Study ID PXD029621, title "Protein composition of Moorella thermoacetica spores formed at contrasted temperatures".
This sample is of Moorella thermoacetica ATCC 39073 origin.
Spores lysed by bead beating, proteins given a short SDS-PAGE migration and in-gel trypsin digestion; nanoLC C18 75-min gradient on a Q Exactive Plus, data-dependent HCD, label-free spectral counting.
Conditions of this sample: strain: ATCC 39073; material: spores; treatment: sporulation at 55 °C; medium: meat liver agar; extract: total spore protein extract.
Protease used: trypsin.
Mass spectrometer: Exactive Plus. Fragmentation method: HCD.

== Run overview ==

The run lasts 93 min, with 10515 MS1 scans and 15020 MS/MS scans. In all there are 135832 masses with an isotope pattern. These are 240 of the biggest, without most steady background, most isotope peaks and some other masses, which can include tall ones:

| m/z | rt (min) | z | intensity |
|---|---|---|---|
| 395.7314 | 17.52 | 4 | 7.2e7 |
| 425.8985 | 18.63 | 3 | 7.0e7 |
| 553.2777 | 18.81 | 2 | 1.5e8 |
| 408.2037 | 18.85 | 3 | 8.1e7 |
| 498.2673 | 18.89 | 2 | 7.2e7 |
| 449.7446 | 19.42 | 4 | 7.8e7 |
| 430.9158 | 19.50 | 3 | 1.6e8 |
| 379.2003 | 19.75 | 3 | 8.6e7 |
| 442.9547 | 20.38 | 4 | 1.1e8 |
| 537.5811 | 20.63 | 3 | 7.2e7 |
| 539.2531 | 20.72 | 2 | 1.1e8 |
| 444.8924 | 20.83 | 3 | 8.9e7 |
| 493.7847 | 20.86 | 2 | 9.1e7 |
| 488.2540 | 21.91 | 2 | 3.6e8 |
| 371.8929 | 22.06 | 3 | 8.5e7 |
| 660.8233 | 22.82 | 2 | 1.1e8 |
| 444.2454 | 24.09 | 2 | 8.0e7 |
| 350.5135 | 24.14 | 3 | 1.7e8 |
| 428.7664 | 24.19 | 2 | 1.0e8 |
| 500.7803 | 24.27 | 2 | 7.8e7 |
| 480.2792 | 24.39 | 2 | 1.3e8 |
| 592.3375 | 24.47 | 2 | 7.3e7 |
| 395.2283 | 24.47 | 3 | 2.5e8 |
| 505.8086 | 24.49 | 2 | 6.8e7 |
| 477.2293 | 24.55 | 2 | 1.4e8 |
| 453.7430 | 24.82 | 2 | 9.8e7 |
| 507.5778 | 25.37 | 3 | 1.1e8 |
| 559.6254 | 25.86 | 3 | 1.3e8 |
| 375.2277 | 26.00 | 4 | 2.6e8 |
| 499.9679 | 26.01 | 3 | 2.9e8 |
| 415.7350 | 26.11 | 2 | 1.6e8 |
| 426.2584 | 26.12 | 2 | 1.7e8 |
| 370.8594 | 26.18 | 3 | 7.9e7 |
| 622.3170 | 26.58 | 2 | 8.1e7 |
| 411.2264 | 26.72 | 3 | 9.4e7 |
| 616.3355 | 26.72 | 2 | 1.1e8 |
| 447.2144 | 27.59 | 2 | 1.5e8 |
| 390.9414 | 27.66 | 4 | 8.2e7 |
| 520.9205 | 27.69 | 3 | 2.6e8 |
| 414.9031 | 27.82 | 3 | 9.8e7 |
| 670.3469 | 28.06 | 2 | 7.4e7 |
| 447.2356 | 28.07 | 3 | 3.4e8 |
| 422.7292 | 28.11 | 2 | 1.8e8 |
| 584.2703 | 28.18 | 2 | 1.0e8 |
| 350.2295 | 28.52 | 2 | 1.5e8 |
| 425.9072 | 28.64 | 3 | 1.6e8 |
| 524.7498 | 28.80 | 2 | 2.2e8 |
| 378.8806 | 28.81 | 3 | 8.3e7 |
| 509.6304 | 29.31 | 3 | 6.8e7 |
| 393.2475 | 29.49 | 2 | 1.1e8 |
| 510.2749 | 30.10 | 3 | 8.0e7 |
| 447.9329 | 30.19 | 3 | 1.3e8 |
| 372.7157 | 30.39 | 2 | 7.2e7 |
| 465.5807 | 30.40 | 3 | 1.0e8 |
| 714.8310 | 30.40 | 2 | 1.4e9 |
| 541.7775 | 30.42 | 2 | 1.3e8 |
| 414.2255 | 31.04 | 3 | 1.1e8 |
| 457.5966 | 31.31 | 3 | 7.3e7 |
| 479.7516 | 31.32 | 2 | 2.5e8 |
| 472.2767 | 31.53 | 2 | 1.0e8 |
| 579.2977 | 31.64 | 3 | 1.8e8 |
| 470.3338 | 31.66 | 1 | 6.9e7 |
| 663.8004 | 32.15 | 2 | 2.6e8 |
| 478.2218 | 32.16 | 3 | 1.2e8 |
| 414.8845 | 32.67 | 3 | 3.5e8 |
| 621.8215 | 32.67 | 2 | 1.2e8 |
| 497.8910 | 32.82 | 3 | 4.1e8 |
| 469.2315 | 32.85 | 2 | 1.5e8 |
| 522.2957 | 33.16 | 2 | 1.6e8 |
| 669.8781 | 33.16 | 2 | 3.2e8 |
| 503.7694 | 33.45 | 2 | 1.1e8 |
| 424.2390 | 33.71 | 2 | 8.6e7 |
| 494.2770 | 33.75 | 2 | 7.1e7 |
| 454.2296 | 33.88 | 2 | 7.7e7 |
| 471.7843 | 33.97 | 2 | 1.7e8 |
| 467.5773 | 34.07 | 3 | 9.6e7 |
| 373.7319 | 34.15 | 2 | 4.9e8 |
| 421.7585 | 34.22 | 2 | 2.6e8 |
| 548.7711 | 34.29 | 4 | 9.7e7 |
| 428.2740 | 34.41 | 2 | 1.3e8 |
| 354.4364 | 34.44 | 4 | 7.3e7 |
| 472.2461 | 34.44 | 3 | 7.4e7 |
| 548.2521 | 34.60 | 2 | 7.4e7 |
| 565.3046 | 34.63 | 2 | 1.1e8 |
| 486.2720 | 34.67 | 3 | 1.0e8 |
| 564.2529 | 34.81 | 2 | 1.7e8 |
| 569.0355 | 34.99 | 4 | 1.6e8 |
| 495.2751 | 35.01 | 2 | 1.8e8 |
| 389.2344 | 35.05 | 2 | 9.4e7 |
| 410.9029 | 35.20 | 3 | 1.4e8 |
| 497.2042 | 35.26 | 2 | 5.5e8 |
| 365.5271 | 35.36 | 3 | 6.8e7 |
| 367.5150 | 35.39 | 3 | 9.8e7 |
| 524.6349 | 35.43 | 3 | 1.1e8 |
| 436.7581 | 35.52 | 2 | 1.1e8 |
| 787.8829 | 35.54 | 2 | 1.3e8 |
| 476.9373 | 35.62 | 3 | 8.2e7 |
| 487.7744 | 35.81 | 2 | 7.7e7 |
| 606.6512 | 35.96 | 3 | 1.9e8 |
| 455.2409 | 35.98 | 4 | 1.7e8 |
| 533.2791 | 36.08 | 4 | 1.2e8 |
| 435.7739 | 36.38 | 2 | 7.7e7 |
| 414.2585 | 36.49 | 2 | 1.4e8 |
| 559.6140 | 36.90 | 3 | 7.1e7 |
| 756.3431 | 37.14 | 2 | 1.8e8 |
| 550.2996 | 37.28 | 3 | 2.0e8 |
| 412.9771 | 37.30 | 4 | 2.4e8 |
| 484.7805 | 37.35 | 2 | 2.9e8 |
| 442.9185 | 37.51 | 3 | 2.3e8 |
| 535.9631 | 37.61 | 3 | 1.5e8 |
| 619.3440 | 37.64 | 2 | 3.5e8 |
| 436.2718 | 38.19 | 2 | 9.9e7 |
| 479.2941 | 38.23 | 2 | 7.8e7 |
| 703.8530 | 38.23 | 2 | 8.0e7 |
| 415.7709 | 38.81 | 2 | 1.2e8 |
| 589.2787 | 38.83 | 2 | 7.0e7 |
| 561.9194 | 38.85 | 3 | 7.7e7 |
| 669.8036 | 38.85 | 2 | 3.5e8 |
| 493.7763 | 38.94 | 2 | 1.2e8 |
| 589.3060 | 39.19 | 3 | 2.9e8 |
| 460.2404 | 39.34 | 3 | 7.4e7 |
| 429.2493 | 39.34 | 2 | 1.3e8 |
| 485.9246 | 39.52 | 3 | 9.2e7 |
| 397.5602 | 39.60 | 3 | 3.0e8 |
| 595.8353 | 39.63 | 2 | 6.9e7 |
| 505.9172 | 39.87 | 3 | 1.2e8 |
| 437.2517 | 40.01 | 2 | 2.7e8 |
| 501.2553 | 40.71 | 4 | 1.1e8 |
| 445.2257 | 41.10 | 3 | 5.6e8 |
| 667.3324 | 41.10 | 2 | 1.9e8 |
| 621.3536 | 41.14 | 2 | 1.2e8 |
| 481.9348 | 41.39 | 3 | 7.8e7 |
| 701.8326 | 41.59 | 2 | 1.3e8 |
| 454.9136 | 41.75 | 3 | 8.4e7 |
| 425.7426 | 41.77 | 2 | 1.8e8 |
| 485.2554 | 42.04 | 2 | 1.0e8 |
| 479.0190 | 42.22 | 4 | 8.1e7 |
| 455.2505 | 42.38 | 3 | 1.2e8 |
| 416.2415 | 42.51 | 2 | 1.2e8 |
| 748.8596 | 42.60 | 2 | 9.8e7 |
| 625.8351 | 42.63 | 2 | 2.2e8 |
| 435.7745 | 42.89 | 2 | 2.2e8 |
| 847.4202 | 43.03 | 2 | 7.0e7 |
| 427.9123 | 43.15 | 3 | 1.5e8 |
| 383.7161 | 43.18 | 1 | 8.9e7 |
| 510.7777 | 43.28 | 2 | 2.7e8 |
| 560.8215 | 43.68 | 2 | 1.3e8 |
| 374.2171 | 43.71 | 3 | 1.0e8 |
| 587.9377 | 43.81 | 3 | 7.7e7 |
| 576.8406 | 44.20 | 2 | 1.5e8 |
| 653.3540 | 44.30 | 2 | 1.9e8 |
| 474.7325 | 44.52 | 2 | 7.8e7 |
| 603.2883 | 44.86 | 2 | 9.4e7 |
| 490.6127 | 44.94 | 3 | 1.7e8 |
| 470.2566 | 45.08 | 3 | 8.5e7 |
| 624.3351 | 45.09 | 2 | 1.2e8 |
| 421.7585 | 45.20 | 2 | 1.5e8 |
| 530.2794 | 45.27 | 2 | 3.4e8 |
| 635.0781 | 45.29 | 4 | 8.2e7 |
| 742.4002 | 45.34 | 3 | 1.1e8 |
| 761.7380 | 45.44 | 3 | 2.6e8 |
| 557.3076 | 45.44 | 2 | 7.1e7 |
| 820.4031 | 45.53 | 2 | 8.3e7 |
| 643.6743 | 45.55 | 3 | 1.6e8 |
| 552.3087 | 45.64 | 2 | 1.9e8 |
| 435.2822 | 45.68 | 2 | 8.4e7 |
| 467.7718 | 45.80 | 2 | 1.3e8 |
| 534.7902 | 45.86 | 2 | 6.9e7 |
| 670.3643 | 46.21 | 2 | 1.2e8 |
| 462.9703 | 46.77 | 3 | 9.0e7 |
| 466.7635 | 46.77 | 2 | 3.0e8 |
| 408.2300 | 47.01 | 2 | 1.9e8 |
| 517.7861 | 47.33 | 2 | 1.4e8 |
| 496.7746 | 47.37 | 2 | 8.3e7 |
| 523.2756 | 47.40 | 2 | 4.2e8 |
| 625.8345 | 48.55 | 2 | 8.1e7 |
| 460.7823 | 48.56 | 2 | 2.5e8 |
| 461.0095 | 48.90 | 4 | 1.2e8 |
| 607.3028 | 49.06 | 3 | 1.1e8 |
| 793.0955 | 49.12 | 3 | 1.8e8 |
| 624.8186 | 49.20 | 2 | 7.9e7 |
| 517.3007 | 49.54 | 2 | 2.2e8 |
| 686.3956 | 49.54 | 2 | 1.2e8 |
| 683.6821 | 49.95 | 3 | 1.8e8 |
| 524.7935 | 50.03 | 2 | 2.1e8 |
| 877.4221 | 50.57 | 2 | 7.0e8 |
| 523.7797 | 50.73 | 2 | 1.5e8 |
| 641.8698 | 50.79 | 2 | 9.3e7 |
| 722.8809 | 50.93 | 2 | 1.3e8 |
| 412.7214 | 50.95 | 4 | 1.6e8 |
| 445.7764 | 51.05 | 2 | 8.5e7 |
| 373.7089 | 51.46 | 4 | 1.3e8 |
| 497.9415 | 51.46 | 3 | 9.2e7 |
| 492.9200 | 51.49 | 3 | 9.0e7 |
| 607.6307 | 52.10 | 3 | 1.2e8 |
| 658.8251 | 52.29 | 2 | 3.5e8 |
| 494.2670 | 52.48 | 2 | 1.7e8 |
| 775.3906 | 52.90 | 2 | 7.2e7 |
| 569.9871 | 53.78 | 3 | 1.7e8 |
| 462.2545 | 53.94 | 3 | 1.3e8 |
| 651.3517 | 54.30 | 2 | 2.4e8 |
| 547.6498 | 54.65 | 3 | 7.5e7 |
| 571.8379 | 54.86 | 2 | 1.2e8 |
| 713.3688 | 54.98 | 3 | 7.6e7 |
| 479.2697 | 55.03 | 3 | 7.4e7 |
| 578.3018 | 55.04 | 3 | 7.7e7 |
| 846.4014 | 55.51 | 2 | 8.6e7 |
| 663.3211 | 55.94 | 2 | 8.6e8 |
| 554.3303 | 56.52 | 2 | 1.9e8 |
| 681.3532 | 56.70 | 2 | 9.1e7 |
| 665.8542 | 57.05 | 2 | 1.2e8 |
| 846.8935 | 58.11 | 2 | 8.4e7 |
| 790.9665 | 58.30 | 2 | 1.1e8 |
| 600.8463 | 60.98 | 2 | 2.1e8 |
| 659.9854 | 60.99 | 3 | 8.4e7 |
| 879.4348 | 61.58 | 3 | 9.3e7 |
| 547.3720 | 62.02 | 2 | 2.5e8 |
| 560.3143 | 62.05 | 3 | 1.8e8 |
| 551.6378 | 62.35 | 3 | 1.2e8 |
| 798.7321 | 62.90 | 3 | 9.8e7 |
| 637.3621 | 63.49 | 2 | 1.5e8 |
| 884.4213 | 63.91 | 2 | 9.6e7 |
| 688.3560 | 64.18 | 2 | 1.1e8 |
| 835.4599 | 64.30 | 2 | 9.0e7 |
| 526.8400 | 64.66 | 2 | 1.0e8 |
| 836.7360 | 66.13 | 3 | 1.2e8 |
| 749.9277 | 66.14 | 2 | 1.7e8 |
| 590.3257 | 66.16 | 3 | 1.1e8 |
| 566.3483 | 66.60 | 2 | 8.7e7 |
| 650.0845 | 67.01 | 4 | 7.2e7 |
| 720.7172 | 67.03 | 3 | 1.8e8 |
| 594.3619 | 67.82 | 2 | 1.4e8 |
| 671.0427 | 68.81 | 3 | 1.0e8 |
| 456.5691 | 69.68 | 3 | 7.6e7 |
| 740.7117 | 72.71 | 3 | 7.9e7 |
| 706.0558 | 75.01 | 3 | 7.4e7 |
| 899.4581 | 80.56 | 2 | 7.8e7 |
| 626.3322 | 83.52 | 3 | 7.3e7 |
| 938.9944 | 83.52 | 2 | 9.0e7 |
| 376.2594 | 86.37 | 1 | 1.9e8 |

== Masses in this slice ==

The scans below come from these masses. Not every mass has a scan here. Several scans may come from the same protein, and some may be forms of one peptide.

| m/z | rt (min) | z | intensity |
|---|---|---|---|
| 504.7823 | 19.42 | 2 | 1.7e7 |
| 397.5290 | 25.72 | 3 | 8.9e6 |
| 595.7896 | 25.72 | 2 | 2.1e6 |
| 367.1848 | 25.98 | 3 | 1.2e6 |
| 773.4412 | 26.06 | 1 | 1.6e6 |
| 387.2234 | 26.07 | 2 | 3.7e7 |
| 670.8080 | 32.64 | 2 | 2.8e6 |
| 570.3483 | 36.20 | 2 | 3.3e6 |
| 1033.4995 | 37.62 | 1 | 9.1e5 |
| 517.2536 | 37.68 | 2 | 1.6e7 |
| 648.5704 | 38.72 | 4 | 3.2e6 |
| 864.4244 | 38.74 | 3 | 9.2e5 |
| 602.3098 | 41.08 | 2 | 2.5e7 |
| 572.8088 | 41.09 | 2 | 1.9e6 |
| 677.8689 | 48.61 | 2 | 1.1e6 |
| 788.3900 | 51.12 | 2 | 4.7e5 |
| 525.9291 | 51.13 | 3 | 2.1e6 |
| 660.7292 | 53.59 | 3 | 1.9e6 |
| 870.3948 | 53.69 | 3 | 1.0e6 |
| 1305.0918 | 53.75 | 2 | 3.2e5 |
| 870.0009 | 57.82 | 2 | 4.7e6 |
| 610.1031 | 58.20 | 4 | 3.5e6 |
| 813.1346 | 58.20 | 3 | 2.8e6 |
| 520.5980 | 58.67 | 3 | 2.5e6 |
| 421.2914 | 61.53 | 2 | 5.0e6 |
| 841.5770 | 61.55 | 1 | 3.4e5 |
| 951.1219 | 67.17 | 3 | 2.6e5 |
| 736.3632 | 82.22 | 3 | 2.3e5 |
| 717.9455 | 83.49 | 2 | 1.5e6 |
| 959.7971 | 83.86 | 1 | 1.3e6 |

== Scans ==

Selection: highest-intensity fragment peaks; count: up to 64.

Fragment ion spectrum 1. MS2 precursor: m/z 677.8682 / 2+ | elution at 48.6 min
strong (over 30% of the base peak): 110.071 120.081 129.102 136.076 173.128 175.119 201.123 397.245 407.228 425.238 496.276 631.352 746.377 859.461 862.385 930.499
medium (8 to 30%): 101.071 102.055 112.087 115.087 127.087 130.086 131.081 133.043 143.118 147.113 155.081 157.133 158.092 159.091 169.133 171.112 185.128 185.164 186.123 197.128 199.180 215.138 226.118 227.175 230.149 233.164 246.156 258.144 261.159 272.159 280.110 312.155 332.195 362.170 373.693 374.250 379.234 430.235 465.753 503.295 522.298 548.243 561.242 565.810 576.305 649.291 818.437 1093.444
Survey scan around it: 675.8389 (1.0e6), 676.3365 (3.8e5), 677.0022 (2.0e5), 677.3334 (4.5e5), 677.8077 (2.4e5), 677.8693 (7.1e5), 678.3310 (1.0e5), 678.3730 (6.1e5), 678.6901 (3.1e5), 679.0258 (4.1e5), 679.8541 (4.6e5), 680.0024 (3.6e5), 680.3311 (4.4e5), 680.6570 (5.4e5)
Likeliest peptide: [Gln->pyro-Glu]-QISLAIDQEKAR
Certainty: near certain
Could also be: nothing close
Peak annotations: 746.377 -> y6; 859.461 -> y7; 930.499 -> y8; 175.119 -> y1; 173.128 -> int. IS-CO; 425.238 -> b4; 496.276 -> b5; 201.123 -> int. IS; 631.352 -> y5; 407.228 -> b4-H2O; 397.245 -> a4; 230.149 -> int. EK-CO; 465.753 -> y8 2+; 312.155 -> b3; 258.144 -> int. EK; 246.156 -> y2; 430.235 -> y7 2+; 157.133 -> int. LA-CO; 197.128 -> a2; 565.810 -> y10 2+; 185.128 -> int. LA; 374.250 -> y3; 102.055 -> immonium E; 522.298 -> y9 2+; 158.092 -> y1-NH3; 101.071 -> immonium Q; 503.295 -> y4; 373.693 -> y6 2+; 272.159 -> int. SLA; 112.087 -> immonium R-NH3

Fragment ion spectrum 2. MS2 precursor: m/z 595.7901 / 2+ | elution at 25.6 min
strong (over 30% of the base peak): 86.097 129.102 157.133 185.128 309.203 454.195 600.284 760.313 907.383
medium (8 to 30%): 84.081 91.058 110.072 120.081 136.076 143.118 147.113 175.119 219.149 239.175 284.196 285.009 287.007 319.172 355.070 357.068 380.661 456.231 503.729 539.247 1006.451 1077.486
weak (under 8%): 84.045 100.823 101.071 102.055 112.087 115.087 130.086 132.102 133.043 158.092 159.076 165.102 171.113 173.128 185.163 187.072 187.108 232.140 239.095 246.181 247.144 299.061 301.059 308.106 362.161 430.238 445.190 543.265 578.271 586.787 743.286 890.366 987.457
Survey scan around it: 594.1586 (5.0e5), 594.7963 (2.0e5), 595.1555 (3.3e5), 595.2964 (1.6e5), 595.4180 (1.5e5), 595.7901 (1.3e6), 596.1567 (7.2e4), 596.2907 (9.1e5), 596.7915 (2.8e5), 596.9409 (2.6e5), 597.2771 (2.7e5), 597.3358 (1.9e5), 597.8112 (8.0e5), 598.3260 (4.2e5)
Likeliest peptide: IAVFC[Carbamidomethyl]GSHSGR
Certainty: near certain
Could also be: nothing close
Peak annotations: 185.128 -> b2; 907.383 -> y8; 760.313 -> y7; 86.097 -> immonium L/I; 600.284 -> y6; 454.195 -> y8 2+; 157.133 -> a2; 284.196 -> b3; 120.081 -> immonium F; 110.072 -> immonium H; 1006.451 -> y9; 503.729 -> y9 2+; 380.661 -> y7 2+; 175.119 -> y1; 539.247 -> y10 2+; 219.149 -> int. VF-CO; 319.172 -> y3; 1077.486 -> y10; 456.231 -> y4; 143.118 -> int. AV-CO; 133.043 -> immonium C(cam); 171.113 -> int. AV; 543.265 -> y5; 232.140 -> y2; 247.144 -> int. VF; 308.106 -> int. FC[Carbamidomethyl]; 158.092 -> y1-NH3; 112.087 -> immonium R-NH3; 743.286 -> y7-NH3; 586.787 -> precursor-H2O 2+; 445.190 -> y8-H2O 2+

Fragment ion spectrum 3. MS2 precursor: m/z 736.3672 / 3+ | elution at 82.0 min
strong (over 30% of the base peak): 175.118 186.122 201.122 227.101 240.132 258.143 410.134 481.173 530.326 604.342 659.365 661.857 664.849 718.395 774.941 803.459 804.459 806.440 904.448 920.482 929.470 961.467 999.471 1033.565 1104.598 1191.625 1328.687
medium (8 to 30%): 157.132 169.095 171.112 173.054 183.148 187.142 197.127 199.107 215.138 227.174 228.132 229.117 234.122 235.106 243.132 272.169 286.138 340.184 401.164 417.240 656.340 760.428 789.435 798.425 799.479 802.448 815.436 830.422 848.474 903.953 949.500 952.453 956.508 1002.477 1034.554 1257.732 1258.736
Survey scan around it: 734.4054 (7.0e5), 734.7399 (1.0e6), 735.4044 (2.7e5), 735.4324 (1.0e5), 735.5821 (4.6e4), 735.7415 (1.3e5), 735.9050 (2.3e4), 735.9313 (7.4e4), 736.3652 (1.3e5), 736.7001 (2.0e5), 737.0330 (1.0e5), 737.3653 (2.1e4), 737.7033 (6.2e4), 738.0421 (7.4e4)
Likeliest peptide: DGIDFM[Oxidation]AIHSALNFEILER
Certainty: near certain
Could also be: nothing close
Peak annotations: 175.118 -> y1; 1328.687 -> y11; 1191.625 -> y10; 920.482 -> y7; 961.467 -> y16 2+; 530.326 -> y4; 806.440 -> y6; 1033.565 -> y8; 659.365 -> y5; 929.470 -> y16-CH4SO 2+; 258.143 -> a3; 481.173 -> int. DFM[Oxidation]A; 1104.598 -> y9; 904.448 -> y15 2+ isotope; 664.849 -> y11 2+; 201.122 -> int. ID-CO; 410.134 -> int. DFM[Oxidation]; 229.117 -> int. ID; 830.422 -> y14 2+; 173.054 -> b2; 401.164 -> b4; 903.953 -> y15 2+; 171.112 -> int. GI; 417.240 -> y3; 228.132 -> int. LN; 798.425 -> y14-CH4SO 2+; 243.132 -> int. EI; 952.453 -> b17 2+; 286.138 -> b3; 656.340 -> y11-NH3 2+; 227.174 -> int. IL; 215.138 -> int. EI-CO

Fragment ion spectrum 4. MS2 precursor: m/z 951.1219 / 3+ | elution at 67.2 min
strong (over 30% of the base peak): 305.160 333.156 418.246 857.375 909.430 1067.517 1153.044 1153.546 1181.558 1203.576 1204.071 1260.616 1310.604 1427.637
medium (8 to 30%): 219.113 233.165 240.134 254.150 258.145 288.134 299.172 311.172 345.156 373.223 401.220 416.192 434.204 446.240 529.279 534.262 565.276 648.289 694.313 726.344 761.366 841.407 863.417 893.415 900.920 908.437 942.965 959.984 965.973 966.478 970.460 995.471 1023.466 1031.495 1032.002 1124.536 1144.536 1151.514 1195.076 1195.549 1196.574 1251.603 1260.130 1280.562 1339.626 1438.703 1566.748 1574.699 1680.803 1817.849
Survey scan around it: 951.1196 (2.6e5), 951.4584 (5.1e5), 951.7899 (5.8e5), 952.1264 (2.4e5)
Likeliest peptide: GGAFLTGWMLHNQKENPLYEQFDR
Certainty: near certain
Could also be: nothing close
Peak annotations: 1204.071 -> y19 2+ isotope; 1067.517 -> y8; 1153.546 -> b11-H2O; 305.160 -> a4; 1203.576 -> y19 2+; 1181.558 -> y9; 333.156 -> b4; 857.375 -> y6; 1153.044 -> y18 2+; 1310.604 -> y10; 418.246 -> a5; 909.430 -> y14 2+; 694.313 -> y5; 1032.002 -> y16 2+ isotope; 1680.803 -> y13; 966.478 -> y15 2+ isotope; 565.276 -> y4; 1260.130 -> y20 2+; 1031.495 -> y16 2+; 1438.703 -> y11; 970.460 -> y7; 1124.536 -> y17 2+; 240.134 -> int. KE-H2O; 1195.076 -> y19-NH3 2+; 345.156 -> int. TGW; 1144.536 -> y18-NH3 2+; 965.973 -> y15 2+; 529.279 -> b6-H2O; 900.920 -> y14-NH3 2+; 1251.603 -> y20-NH3 2+; 1817.849 -> y14; 1566.748 -> y12; 534.262 -> y8 2+; 258.145 -> int. KE; 219.113 -> y3 2+; 446.240 -> b5

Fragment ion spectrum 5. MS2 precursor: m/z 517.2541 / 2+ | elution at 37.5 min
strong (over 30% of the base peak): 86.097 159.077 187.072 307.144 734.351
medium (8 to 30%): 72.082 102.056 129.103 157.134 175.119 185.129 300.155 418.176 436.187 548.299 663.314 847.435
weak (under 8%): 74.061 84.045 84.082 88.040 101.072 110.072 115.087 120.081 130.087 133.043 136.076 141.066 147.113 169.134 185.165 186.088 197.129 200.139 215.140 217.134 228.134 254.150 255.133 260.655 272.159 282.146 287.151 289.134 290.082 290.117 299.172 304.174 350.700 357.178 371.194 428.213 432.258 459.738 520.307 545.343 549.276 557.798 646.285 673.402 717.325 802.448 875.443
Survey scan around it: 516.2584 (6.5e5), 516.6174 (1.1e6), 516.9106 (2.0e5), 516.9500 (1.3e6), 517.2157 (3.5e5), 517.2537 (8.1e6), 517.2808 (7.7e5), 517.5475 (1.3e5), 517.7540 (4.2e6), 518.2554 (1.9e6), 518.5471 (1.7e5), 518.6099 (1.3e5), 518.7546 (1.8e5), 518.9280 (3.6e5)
Likeliest peptide: DALANLEC[Carbamidomethyl]K
Certainty: near certain
Could also be: nothing close
Peak annotations: 86.097 -> immonium L/I; 159.077 -> a2; 187.072 -> b2; 734.351 -> y6; 307.144 -> y2; 663.314 -> y5; 300.155 -> b3; 129.103 -> y1-H2O; 847.435 -> y7; 418.176 -> y3-H2O; 157.134 -> int. AL-CO; 436.187 -> y3; 102.056 -> immonium E; 185.129 -> int. AL; 84.045 -> immonium E-H2O; 84.082 -> immonium K-NH3; 147.113 -> y1; 549.276 -> y4; 299.172 -> int. LAN; 186.088 -> int. AN; 88.040 -> a1; 646.285 -> y5-NH3; 130.087 -> y1-NH3; 289.134 -> y2-H2O; 228.134 -> int. NL; 272.159 -> a3; 290.082 -> int. EC[Carbamidomethyl]; 371.194 -> b4; 357.178 -> int. NLE; 133.043 -> immonium C(cam); 200.139 -> int. NL-CO; 428.213 -> int. ANLE; 459.738 -> y8 2+; 282.146 -> b3-H2O; 290.117 -> y2-NH3; 717.325 -> y6-NH3

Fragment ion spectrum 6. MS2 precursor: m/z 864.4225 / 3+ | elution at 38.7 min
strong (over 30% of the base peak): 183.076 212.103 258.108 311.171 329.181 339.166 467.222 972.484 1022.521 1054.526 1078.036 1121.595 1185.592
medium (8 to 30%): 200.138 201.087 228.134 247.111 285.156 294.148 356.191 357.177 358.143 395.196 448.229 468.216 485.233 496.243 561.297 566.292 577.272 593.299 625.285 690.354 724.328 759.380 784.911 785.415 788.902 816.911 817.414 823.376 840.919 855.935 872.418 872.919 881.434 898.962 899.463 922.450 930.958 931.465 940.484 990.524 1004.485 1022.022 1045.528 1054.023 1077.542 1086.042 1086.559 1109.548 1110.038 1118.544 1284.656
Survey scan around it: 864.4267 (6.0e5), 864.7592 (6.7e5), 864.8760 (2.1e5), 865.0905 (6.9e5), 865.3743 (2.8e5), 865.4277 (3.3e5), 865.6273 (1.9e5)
Likeliest peptide: EAGVQVM[Oxidation]VEGPGHVPLNHVETTM[Oxidation]K
Certainty: near certain
Could also be: nothing close
Peak annotations: 1185.592 -> y10; 1121.595 -> y10-CH4SO; 258.108 -> b3; 339.166 -> b4-H2O; 183.076 -> b2-H2O; 467.222 -> b5-H2O; 1022.521 -> y19-CH4SO 2+ isotope; 972.484 -> y18-CH4SO 2+; 1054.526 -> y19 2+ isotope; 212.103 -> int. GPG; 329.181 -> a4; 566.292 -> b6-H2O; 1004.485 -> y18 2+; 817.414 -> y15 2+ isotope; 593.299 -> y10 2+; 816.911 -> y15 2+; 931.465 -> y17 2+ isotope; 1054.023 -> y19 2+; 228.134 -> int. VQ; 285.156 -> int. GVQ; 561.297 -> y10-CH4SO 2+; 872.919 -> y16-NH3 2+; 1022.022 -> y19-CH4SO 2+; 785.415 -> y15-CH4SO 2+ isotope; 496.243 -> y4; 930.958 -> y17 2+; 881.434 -> y16 2+; 922.450 -> y17-NH3 2+; 294.148 -> y2; 357.177 -> b4; 625.285 -> y5; 899.463 -> y17-CH4SO 2+ isotope; 872.418 -> y16-H2O 2+; 784.911 -> y15-CH4SO 2+; 485.233 -> b5; 201.087 -> b2; 356.191 -> int. AGVQ; 1284.656 -> y11; 690.354 -> int. PLNHVE; 200.138 -> int. VQ-CO; 395.196 -> y3; 898.962 -> y17-CH4SO 2+; 247.111 -> int. VM[Oxidation]

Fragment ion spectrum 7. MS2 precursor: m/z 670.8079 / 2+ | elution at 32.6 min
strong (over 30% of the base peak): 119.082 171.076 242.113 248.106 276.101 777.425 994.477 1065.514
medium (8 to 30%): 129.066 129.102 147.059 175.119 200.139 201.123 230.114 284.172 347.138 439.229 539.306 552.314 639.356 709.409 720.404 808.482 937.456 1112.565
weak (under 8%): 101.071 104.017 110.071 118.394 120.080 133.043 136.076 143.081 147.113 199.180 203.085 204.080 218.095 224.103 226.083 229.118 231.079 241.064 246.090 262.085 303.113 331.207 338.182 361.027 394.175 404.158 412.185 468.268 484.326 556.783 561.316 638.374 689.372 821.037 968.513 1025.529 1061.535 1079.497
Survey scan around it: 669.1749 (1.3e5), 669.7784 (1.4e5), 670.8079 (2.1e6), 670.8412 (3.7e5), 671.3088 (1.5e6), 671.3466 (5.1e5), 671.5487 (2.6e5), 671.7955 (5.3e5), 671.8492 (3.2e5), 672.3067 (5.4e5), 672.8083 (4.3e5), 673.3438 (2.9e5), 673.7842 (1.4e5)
Likeliest peptide: no reliable match

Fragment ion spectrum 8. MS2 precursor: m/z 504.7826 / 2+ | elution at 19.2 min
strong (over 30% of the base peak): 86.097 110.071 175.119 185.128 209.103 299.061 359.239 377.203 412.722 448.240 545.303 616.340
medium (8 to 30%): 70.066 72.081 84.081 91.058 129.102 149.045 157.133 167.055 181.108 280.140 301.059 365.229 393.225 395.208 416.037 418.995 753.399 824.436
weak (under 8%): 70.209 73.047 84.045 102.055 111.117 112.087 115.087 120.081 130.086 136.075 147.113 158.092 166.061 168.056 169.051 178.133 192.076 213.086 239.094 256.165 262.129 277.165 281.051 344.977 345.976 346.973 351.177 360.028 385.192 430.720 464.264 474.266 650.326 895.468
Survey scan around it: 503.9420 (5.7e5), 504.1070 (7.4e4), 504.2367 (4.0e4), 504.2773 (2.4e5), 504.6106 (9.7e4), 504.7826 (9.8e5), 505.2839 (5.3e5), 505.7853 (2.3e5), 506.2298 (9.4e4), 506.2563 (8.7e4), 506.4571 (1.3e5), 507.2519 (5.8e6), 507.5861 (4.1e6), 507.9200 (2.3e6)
Likeliest peptide: IAAHAADLAR
Certainty: near certain
Could also be: nothing close
Peak annotations: 377.203 -> y7 2+; 616.340 -> y6; 110.071 -> immonium H; 86.097 -> immonium L/I; 209.103 -> int. AH; 545.303 -> y5; 185.128 -> b2; 359.239 -> y3; 448.240 -> y9 2+; 175.119 -> y1; 412.722 -> y8 2+; 157.133 -> a2; 753.399 -> y7; 280.140 -> int. AAH; 824.436 -> y8; 181.108 -> int. AH-CO; 365.229 -> a4; 393.225 -> b4; 474.266 -> y4; 351.177 -> int. AAHA; 895.468 -> y9; 650.326 -> b7; 464.264 -> b5; 158.092 -> y1-NH3; 112.087 -> immonium R-NH3; 256.165 -> b3

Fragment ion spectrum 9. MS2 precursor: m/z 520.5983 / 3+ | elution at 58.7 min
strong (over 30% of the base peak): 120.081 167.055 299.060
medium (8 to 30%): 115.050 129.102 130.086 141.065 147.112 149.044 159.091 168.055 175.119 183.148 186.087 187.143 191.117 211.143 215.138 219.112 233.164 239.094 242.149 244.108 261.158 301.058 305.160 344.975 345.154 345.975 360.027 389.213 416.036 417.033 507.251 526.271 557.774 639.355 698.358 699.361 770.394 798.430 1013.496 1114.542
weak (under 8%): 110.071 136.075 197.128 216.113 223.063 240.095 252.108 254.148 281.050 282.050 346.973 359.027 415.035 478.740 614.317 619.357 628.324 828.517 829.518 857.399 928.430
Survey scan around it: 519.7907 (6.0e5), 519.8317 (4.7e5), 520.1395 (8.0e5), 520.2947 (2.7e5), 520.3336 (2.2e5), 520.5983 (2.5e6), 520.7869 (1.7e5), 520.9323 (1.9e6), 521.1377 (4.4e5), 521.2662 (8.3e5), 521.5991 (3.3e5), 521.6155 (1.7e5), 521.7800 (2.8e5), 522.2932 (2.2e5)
Compared with scan 4, the neutral mass is about 1291.57 Da lighter. Shifted by that mass, divided by the ion's charge: that scan's y14 to 526.271 (y4 here), y17 2+ to 478.740 (y7 2+ here), y18 2+ to 507.251 (y8 2+ here).
Likeliest peptide: GGAFLTGWMLHNQK
Certainty: near certain
Could also be: nothing close
Peak annotations: 120.081 -> immonium F; 159.091 -> immonium W; 526.271 -> y4; 770.394 -> y6; 557.774 -> y9 2+; 186.087 -> b3; 639.355 -> y5; 389.213 -> y3; 507.251 -> y8 2+; 129.102 -> y1-H2O; 1013.496 -> y8; 147.112 -> y1; 345.154 -> int. TGW; 1114.542 -> y9; 115.050 -> b2; 130.086 -> y1-NH3; 614.317 -> y10 2+; 110.071 -> immonium H; 478.740 -> y7 2+

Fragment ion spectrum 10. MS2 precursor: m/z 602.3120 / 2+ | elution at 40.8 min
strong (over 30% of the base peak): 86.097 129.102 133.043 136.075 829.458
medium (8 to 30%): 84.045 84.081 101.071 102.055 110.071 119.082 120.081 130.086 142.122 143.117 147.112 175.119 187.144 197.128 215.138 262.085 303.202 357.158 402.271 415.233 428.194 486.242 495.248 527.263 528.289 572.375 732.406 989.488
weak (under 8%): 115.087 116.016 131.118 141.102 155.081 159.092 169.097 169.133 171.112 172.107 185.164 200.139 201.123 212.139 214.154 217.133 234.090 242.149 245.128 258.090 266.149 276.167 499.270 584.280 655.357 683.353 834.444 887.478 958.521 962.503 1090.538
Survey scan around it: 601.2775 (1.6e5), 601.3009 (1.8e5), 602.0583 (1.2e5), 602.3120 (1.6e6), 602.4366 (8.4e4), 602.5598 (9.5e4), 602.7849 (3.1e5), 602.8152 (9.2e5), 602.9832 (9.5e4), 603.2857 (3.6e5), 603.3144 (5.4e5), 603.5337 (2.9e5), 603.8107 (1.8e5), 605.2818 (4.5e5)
Likeliest peptide: ITC[Carbamidomethyl]PC[Carbamidomethyl]GLVGVK
Certainty: near certain
Could also be: nothing close
Peak annotations: 86.097 -> immonium L/I; 829.458 -> y8; 133.043 -> immonium C(cam); 129.102 -> y1-H2O; 187.144 -> a2; 415.233 -> y8 2+; 84.081 -> immonium K-NH3; 147.112 -> y1; 357.158 -> b3-H2O; 495.248 -> y9 2+; 989.488 -> y9; 215.138 -> b2; 197.128 -> b2-H2O; 262.085 -> int. TC[Carbamidomethyl]; 732.406 -> y7; 303.202 -> y3; 130.086 -> y1-NH3; 572.375 -> y6; 402.271 -> y4; 428.194 -> int. PC[Carbamidomethyl]GL; 527.263 -> int. PC[Carbamidomethyl]GLV; 143.117 -> int. GL-CO; 258.090 -> int. C[Carbamidomethyl]P; 584.280 -> int. PC[Carbamidomethyl]GLVG; 1090.538 -> y10; 171.112 -> int. GL; 234.090 -> int. TC[Carbamidomethyl]-CO

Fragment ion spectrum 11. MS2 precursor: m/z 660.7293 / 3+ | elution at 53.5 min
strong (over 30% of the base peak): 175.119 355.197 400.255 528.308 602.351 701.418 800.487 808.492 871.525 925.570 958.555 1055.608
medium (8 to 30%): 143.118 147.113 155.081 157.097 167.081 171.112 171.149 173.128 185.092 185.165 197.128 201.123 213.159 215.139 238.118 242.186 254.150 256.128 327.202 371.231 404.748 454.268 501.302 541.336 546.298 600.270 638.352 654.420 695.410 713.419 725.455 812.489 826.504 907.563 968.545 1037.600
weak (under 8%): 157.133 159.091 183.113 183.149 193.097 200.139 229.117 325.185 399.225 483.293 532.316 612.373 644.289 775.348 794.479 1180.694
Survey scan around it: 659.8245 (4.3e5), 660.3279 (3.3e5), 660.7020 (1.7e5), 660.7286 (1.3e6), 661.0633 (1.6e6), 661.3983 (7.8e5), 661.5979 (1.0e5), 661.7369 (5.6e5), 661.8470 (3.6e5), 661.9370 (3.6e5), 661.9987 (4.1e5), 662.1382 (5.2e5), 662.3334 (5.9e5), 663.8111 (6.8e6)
Likeliest peptide: IKELGLATVPSAVVTTPGVK
Certainty: near certain
Could also be: nothing close
Peak annotations: 400.255 -> y4; 701.418 -> y7; 1055.608 -> y11; 602.351 -> y6; 528.308 -> y11 2+; 800.487 -> y8; 958.555 -> y10; 808.492 -> b8-H2O; 925.570 -> b9; 871.525 -> y9; 355.197 -> int. VPSA; 826.504 -> b8; 256.128 -> int. PSA; 238.118 -> int. PSA-H2O; 185.092 -> int. PS; 501.302 -> y5; 201.123 -> int. TV; 907.563 -> b9-H2O; 254.150 -> int. PGV; 157.097 -> int. GV; 167.081 -> int. PS-H2O; 147.113 -> y1; 143.118 -> int. LG-CO; 725.455 -> b7; 654.420 -> b6; 454.268 -> int. PSAVV; 171.112 -> int. LG; 173.128 -> int. TV-CO; 242.186 -> b2; 541.336 -> b5; 155.081 -> int. PG; 404.748 -> b8-H2O 2+; 197.128 -> int. VP; 1037.600 -> y11-H2O; 371.231 -> b3; 1180.694 -> b12; 183.113 -> int. TV-H2O; 483.293 -> y5-H2O; 399.225 -> int. VTTP

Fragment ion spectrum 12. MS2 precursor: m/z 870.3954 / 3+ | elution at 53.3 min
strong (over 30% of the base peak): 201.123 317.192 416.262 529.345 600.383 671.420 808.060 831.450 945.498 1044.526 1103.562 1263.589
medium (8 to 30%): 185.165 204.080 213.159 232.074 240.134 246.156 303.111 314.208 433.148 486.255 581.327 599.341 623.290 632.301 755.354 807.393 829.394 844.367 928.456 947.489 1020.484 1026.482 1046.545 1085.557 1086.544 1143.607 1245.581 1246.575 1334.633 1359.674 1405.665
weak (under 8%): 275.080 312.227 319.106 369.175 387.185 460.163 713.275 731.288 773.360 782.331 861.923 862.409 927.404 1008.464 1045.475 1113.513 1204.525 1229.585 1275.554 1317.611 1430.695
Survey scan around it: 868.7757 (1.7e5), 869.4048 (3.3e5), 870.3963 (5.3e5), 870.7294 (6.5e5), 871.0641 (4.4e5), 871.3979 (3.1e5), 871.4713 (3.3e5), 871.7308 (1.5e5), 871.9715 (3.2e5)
Likeliest peptide: SLLDGTGEDGVC[Carbamidomethyl]AAC[Carbamidomethyl]GTNC[Carbamidomethyl]AALVAAR
Certainty: near certain
Could also be: nothing close
Peak annotations: 317.192 -> y3; 1103.562 -> y11; 600.383 -> y6; 831.450 -> y8; 1263.589 -> y12; 671.420 -> y7; 201.123 -> b2; 945.498 -> y9; 416.262 -> y4; 529.345 -> y5; 1046.545 -> y10; 246.156 -> y2; 1334.633 -> y13; 303.111 -> int. C[Carbamidomethyl]AA; 185.165 -> int. LV-CO; 1086.544 -> y11-NH3; 1026.482 -> b11-H2O; 1246.575 -> y12-NH3; 232.074 -> int. C[Carbamidomethyl]A; 314.208 -> b3; 213.159 -> int. LV; 1085.557 -> y11-H2O; 755.354 -> b8-H2O; 1405.665 -> y14; 204.080 -> int. C[Carbamidomethyl]A-CO; 1245.581 -> y12-H2O; 433.148 -> int. C[Carbamidomethyl]GTN; 486.255 -> b5; 632.301 -> y12 2+; 623.290 -> y12-H2O 2+; 387.185 -> int. LDGT; 319.106 -> int. C[Carbamidomethyl]GT; 1204.525 -> b12; 1317.611 -> y13-NH3; 927.404 -> b10-H2O; 773.360 -> b8; 1275.554 -> b13; 275.080 -> int. NC[Carbamidomethyl]

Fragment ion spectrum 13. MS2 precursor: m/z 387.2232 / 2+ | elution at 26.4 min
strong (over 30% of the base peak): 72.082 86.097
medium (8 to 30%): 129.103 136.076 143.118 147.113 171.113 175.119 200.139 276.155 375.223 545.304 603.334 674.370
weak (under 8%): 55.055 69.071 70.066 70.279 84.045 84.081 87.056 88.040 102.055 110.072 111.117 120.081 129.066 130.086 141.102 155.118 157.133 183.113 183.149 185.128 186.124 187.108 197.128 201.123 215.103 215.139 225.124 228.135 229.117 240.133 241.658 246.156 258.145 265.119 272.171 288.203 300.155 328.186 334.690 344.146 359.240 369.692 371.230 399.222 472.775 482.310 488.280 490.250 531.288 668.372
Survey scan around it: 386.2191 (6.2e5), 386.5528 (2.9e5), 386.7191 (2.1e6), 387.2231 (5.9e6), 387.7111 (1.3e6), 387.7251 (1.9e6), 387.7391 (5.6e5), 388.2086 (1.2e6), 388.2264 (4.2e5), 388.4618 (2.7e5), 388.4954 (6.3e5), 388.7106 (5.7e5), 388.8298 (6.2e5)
Likeliest peptide: VALDVEK
Certainty: near certain
Could also be: nothing close
Peak annotations: 72.082 -> immonium V; 86.097 -> immonium L/I; 143.118 -> a2; 171.113 -> b2; 603.334 -> y5; 674.370 -> y6; 147.113 -> y1; 276.155 -> y2; 129.103 -> y1-H2O; 375.223 -> y3; 88.040 -> immonium D; 84.081 -> immonium K-NH3; 490.250 -> y4; 300.155 -> int. ALD; 258.145 -> y2-H2O; 229.117 -> int. LD; 130.086 -> y1-NH3; 102.055 -> immonium E; 328.186 -> int. LDV; 201.123 -> int. LD-CO; 187.108 -> int. DV-CO; 371.230 -> a4; 399.222 -> b4; 157.133 -> int. AL-CO; 84.045 -> immonium E-H2O; 215.103 -> int. DV; 185.128 -> int. AL; 344.146 -> int. DVE

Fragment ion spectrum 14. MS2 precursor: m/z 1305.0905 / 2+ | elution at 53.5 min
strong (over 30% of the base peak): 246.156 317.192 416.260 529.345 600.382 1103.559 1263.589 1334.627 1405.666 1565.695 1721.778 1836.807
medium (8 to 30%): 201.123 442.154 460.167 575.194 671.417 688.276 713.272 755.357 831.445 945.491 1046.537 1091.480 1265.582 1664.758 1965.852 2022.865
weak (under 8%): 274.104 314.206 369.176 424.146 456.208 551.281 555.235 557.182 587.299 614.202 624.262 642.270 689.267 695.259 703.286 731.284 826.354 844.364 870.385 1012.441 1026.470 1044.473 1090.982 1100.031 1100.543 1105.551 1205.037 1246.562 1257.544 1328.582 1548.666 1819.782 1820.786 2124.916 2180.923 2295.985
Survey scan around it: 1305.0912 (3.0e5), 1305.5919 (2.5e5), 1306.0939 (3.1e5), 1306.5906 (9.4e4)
The same neutral mass as scan 12, at another charge and at about the same time. Recurring here: scan 12's y7, y8, y9, y10, y11, y12, y13 and y14.
Likeliest peptide: SLLDGTGEDGVC[Carbamidomethyl]AAC[Carbamidomethyl]GTNC[Carbamidomethyl]AALVAAR
Certainty: near certain
Could also be: nothing close
Peak annotations: 317.192 -> y3; 1565.695 -> y15; 1263.589 -> y12; 1334.627 -> y13; 1103.559 -> y11; 416.260 -> y4; 1405.666 -> y14; 1836.807 -> y18; 1721.778 -> y17; 529.345 -> y5; 246.156 -> y2; 600.382 -> y6; 945.491 -> y9; 201.123 -> b2; 831.445 -> y8; 1664.758 -> y16; 671.417 -> y7; 2022.865 -> y20; 1046.537 -> y10; 1091.480 -> y22 2+ isotope; 755.357 -> b8-H2O; 1965.852 -> y19; 2295.985 -> y23; 1548.666 -> y15-NH3; 1246.562 -> y12-NH3; 1205.037 -> y24 2+; 1044.473 -> b11; 1090.982 -> y22 2+; 314.206 -> b3; 1026.470 -> b11-H2O; 1819.782 -> y18-NH3; 870.385 -> b9-H2O; 587.299 -> b6; 274.104 -> int. DGT; 1257.544 -> b13-H2O; 1328.582 -> b14-H2O; 2180.923 -> y22

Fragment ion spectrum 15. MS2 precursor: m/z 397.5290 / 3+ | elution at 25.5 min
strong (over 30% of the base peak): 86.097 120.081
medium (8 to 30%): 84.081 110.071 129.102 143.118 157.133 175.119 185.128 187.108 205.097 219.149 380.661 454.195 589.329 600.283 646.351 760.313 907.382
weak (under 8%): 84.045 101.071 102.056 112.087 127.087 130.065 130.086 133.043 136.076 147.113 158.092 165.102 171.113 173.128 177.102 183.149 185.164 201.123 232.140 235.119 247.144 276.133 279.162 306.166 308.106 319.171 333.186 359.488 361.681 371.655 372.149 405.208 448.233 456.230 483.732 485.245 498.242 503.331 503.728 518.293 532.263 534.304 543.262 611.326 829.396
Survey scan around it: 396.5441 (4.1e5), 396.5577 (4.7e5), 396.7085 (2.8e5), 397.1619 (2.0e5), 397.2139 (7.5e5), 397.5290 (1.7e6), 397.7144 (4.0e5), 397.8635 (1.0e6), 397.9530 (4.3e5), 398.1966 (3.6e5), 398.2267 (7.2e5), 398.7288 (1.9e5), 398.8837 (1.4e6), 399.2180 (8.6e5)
The same neutral mass as scan 2, at another charge and at about the same time. Recurring here: that scan's y4, y5, y6, y7, y7 2+, y8, y8 2+ and y9 2+.
Likeliest peptide: IAVFC[Carbamidomethyl]GSHSGR
Certainty: near certain
Could also be: nothing close
Peak annotations: 86.097 -> immonium L/I; 120.081 -> immonium F; 157.133 -> a2; 760.313 -> y7; 600.283 -> y6; 185.128 -> b2; 175.119 -> y1; 454.195 -> y8 2+; 380.661 -> y7 2+; 143.118 -> int. AV-CO; 110.071 -> immonium H; 219.149 -> int. VF-CO; 907.382 -> y8; 171.113 -> int. AV; 133.043 -> immonium C(cam); 456.230 -> y4; 319.171 -> y3; 232.140 -> y2; 372.149 -> y7-NH3 2+; 543.262 -> y5; 158.092 -> y1-NH3; 308.106 -> int. FC[Carbamidomethyl]; 112.087 -> immonium R-NH3; 503.728 -> y9 2+; 247.144 -> int. VF; 371.655 -> y7-H2O 2+

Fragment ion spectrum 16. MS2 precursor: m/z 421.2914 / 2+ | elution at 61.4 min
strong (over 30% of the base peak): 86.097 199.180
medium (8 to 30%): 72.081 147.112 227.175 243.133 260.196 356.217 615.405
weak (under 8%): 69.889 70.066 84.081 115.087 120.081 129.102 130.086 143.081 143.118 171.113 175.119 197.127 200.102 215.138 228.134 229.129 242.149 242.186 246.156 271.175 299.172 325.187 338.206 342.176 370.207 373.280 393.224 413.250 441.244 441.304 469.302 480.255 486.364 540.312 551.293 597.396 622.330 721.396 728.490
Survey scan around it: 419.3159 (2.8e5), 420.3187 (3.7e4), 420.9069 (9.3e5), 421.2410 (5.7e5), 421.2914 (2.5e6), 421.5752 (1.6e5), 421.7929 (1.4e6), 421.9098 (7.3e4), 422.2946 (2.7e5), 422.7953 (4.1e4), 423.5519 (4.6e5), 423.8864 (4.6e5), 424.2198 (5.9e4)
Likeliest peptide: LLEILLK
Certainty: near certain
Could also be: nothing close
Peak annotations: 86.097 -> immonium L/I; 199.180 -> a2; 615.405 -> y5; 356.217 -> b3; 243.133 -> int. LE; 260.196 -> y2; 227.175 -> b2; 147.112 -> y1; 373.280 -> y3; 728.490 -> y6; 129.102 -> y1-H2O; 486.364 -> y4; 469.302 -> b4; 597.396 -> y5-H2O; 215.138 -> int. LE-CO; 338.206 -> b3-H2O; 130.086 -> y1-NH3; 84.081 -> immonium K-NH3; 441.304 -> a4; 242.186 -> y2-H2O
Probably mixed in: AAGVAAVVAASFAR (3+), giving 143.081 -> b2; 175.119 -> y1; 200.102 -> b3; 246.156 -> y2; 299.172 -> b4; 370.207 -> b5; 393.224 -> y3; 441.244 -> b6; 480.255 -> y4; 540.312 -> b7; 551.293 -> y5; 622.330 -> y6; 721.396 -> y7

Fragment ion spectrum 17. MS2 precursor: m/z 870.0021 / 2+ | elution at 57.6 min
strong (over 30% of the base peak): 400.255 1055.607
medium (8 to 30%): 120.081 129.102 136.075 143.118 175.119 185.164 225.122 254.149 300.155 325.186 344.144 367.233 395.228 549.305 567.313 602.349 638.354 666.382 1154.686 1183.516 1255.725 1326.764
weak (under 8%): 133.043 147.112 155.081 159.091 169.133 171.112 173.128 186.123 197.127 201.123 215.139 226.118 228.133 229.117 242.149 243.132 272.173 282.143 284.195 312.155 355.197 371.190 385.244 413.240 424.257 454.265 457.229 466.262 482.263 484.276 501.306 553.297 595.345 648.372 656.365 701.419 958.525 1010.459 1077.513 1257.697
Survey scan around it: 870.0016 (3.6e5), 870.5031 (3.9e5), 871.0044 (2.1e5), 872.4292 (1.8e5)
Compared with scan 11, the neutral mass is about 241.18 Da lighter. Shared peaks include that scan's y1, y4, y5, y6, y7 and y11. Moved by the same mass: that scan's b5 to 300.155 (b3 here), b6 to 413.240 (b4 here), b7 to 484.276 (b5 here).
Likeliest peptide: ELGLATVPSAVVTTPGVK
Certainty: near certain
Could also be: nothing close
Peak annotations: 1055.607 -> y11; 400.255 -> y4; 300.155 -> b3; 129.102 -> y1-H2O; 1255.725 -> y13; 567.313 -> b6-H2O; 602.349 -> y6; 666.382 -> b7-H2O; 395.228 -> b4-H2O; 254.149 -> int. PGV; 1326.764 -> y14; 1154.686 -> y12; 225.122 -> b2-H2O; 143.118 -> int. LG-CO; 201.123 -> int. TV; 501.306 -> y5; 215.139 -> a2; 171.112 -> int. LG; 197.127 -> int. VP; 355.197 -> int. VPSA; 385.244 -> a4; 701.419 -> y7; 173.128 -> int. TV-CO; 454.265 -> int. PSAVV; 413.240 -> b4; 243.132 -> b2; 466.262 -> b5-H2O; 147.112 -> y1; 242.149 -> int. GLA; 484.276 -> b5; 155.081 -> int. PG; 169.133 -> int. VP-CO; 284.195 -> int. LGL; 282.143 -> b3-H2O

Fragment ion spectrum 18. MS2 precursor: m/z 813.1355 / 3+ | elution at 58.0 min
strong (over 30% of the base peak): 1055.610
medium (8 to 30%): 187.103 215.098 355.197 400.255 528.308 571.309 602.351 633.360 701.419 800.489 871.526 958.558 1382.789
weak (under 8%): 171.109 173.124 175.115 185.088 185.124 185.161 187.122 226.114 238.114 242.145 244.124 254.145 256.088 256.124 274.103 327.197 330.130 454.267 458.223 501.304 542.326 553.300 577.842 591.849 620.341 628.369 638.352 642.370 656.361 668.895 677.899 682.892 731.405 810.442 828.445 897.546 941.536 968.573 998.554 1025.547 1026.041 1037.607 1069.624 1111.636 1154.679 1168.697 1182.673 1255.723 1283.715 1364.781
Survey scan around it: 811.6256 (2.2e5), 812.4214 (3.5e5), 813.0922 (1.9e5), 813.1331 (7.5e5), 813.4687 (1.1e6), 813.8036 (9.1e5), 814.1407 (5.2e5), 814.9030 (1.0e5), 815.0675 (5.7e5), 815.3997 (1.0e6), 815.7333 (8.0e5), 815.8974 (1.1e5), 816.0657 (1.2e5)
Relative to scan 11, the neutral mass is about 457.22 Da heavier. The peaks in common include scan 11's y5, y6, y7, y8, y9, y10, y11 and y11 2+. Moved by the same mass: scan 11's b3 to 828.445 (b7 here), b5 to 998.554 (b9 here), b6 to 1111.636 (b10 here), b7 to 1182.673 (b11 here), b8 to 1283.715 (b12 here).
Likeliest peptide: DVDKIKELGLATVPSAVVTTPGVK
Certainty: near certain
Could also be: nothing close
Peak annotations: 1055.610 -> y11; 400.255 -> y4; 528.308 -> y11 2+; 701.419 -> y7; 633.360 -> b12-H2O 2+; 602.351 -> y6; 958.558 -> y10; 355.197 -> int. VPSA; 800.489 -> y8; 871.526 -> y9; 1382.789 -> b13; 571.309 -> b5; 501.304 -> y5; 454.267 -> int. PSAVV; 682.892 -> b13-H2O 2+; 1111.636 -> b10; 1182.673 -> b11; 577.842 -> y12 2+; 941.536 -> b8; 1364.781 -> b13-H2O; 1037.607 -> y11-H2O; 628.369 -> y13 2+; 642.370 -> b12 2+; 458.223 -> b4; 1283.715 -> b12; 553.300 -> b5-H2O; 1154.679 -> y12; 828.445 -> b7; 330.130 -> b3; 810.442 -> b7-H2O; 1255.723 -> y13; 998.554 -> b9

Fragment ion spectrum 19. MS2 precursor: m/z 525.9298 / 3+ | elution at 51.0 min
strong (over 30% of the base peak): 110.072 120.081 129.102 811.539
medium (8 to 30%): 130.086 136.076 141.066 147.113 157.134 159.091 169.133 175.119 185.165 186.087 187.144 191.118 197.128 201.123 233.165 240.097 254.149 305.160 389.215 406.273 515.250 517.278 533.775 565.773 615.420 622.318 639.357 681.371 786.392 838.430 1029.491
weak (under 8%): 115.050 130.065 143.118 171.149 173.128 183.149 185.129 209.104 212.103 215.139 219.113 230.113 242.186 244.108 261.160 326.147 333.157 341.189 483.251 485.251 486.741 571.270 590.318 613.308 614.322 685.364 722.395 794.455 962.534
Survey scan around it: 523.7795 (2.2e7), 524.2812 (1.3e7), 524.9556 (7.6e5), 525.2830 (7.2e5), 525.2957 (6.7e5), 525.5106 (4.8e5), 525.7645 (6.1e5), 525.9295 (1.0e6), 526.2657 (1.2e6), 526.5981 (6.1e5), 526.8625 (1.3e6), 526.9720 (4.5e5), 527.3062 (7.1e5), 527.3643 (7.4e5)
Compared with scan 9, the neutral mass is about 15.99 Da heavier. Recurring here: scan 9's b2, b3, y1, y3 and y5. Shifted by that mass, divided by the ion's charge: that scan's y6 to 786.392, y7 2+ to 486.741, y8 to 1029.491, y8 2+ to 515.250, y9 2+ to 565.773.
Likeliest peptide: GGAFLTGWM[Oxidation]LHNQK
Certainty: near certain
Could also be: nothing close
Peak annotations: 120.081 -> immonium F; 129.102 -> y1-H2O; 110.072 -> immonium H; 159.091 -> immonium W; 565.773 -> y9 2+; 186.087 -> b3; 389.215 -> y3; 533.775 -> y9-CH4SO 2+; 515.250 -> y8 2+; 305.160 -> a4; 147.113 -> y1; 639.357 -> y5; 786.392 -> y6; 622.318 -> y10 2+; 1029.491 -> y8; 130.086 -> y1-NH3; 722.395 -> y6-CH4SO; 115.050 -> b2; 483.251 -> y8-CH4SO 2+; 486.741 -> y7 2+; 333.157 -> b4; 590.318 -> y10-CH4SO 2+; 613.308 -> y10-H2O 2+

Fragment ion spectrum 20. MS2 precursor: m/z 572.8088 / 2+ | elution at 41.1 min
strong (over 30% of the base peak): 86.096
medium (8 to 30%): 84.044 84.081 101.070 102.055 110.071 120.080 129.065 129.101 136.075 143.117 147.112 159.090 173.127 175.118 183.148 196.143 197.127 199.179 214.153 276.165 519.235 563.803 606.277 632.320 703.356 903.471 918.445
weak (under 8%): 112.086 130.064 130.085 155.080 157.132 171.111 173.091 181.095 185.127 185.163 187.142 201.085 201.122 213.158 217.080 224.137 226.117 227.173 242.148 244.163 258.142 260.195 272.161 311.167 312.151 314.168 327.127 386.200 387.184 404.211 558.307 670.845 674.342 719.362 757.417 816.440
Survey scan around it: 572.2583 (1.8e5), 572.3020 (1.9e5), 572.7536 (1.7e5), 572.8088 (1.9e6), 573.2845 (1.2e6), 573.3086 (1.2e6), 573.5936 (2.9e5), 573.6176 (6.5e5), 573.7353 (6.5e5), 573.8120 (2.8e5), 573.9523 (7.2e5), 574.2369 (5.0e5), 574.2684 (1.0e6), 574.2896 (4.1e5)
Likeliest peptide: QISLAIDQEK
Certainty: very likely
Could also be: nothing close
Peak annotations: 86.096 -> immonium L/I; 129.101 -> y1-H2O; 214.153 -> a2; 703.356 -> y6; 84.081 -> immonium K-NH3; 903.471 -> y8; 84.044 -> immonium E-H2O; 147.112 -> y1; 519.235 -> y4; 632.320 -> y5; 563.803 -> precursor-H2O 2+; 101.070 -> a1; 173.127 -> int. IS-CO; 102.055 -> immonium E; 130.085 -> y1-NH3; 224.137 -> b2-H2O; 387.184 -> y3-NH3; 242.148 -> b2; 157.132 -> int. LA-CO; 201.122 -> int. IS; 185.127 -> int. LA; 312.151 -> b3-NH3; 404.211 -> y3; 311.167 -> b3-H2O; 258.142 -> y2-H2O; 816.440 -> y7; 386.200 -> y3-H2O; 272.161 -> int. SLA

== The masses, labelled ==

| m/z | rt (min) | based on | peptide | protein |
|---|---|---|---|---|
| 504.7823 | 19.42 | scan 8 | IAAHAADLAR | bzaB |
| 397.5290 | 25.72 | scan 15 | IAVFC[Carbamidomethyl]GSHSGR | Flavin reductase-like, FMN-binding protein (Q2RGE5) |
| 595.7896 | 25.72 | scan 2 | IAVFC[Carbamidomethyl]GSHSGR | Flavin reductase-like, FMN-binding protein (Q2RGE5) |
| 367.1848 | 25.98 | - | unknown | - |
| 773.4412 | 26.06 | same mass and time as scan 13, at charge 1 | VALDVEK | bzaB |
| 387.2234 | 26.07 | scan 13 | VALDVEK | bzaB |
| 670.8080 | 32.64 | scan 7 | unknown | - |
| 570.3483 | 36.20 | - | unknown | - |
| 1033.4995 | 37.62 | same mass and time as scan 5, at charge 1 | DALANLEC[Carbamidomethyl]K | Flavin reductase-like, FMN-binding protein (Q2RGE5) |
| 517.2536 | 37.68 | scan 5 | DALANLEC[Carbamidomethyl]K | Flavin reductase-like, FMN-binding protein (Q2RGE5) |
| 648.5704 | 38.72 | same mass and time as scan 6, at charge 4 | EAGVQVM[Oxidation]VEGPGHVPLNHVETTM[Oxidation]K | bzaB |
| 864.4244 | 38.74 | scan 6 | EAGVQVM[Oxidation]VEGPGHVPLNHVETTM[Oxidation]K | bzaB |
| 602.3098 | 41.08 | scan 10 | ITC[Carbamidomethyl]PC[Carbamidomethyl]GLVGVK | Flavin reductase-like, FMN-binding protein (Q2RGE5) |
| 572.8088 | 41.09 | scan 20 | QISLAIDQEK | bzaB |
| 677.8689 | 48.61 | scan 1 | [Gln->pyro-Glu]-QISLAIDQEKAR | bzaB |
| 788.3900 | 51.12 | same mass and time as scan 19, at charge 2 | GGAFLTGWM[Oxidation]LHNQK | bzaB |
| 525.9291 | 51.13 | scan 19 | GGAFLTGWM[Oxidation]LHNQK | bzaB |
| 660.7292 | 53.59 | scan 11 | IKELGLATVPSAVVTTPGVK | Flavin reductase-like, FMN-binding protein (Q2RGE5) |
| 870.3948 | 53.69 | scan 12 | SLLDGTGEDGVC[Carbamidomethyl]AAC[Carbamidomethyl]GTNC[Carbamidomethyl]AALVAAR | bzaB |
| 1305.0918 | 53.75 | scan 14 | SLLDGTGEDGVC[Carbamidomethyl]AAC[Carbamidomethyl]GTNC[Carbamidomethyl]AALVAAR | bzaB |
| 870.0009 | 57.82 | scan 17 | ELGLATVPSAVVTTPGVK | Flavin reductase-like, FMN-binding protein (Q2RGE5) |
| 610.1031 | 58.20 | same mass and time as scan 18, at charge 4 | DVDKIKELGLATVPSAVVTTPGVK | Flavin reductase-like, FMN-binding protein (Q2RGE5) |
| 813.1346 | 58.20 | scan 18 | DVDKIKELGLATVPSAVVTTPGVK | Flavin reductase-like, FMN-binding protein (Q2RGE5) |
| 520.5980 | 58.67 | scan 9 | GGAFLTGWMLHNQK | bzaB |
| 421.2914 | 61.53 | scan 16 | LLEILLK | bzaB |
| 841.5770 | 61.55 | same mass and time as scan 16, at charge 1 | LLEILLK | bzaB |
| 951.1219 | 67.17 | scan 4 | GGAFLTGWMLHNQKENPLYEQFDR | bzaB |
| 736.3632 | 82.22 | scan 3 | DGIDFM[Oxidation]AIHSALNFEILER | bzaB |
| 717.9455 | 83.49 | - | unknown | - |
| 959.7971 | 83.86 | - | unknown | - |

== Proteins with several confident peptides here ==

- Scans 1, 3, 4, 6, 8, 9, 12, 13, 14, 16, 19 and 20: 10 peptides of 5-hydroxybenzimidazole synthase BzaB (bzaB, Q2RHR5). These scans cover residues 155-173, 187-217, 257-280, 351-360 and 377-421 of its 426 residues.
- Scans 2, 5, 10, 11, 15, 17 and 18: 6 peptides of Flavin reductase-like, FMN-binding protein (Moth_2205, Q2RGE5). These scans cover residues 13-23 and 78-121 of its 162 residues.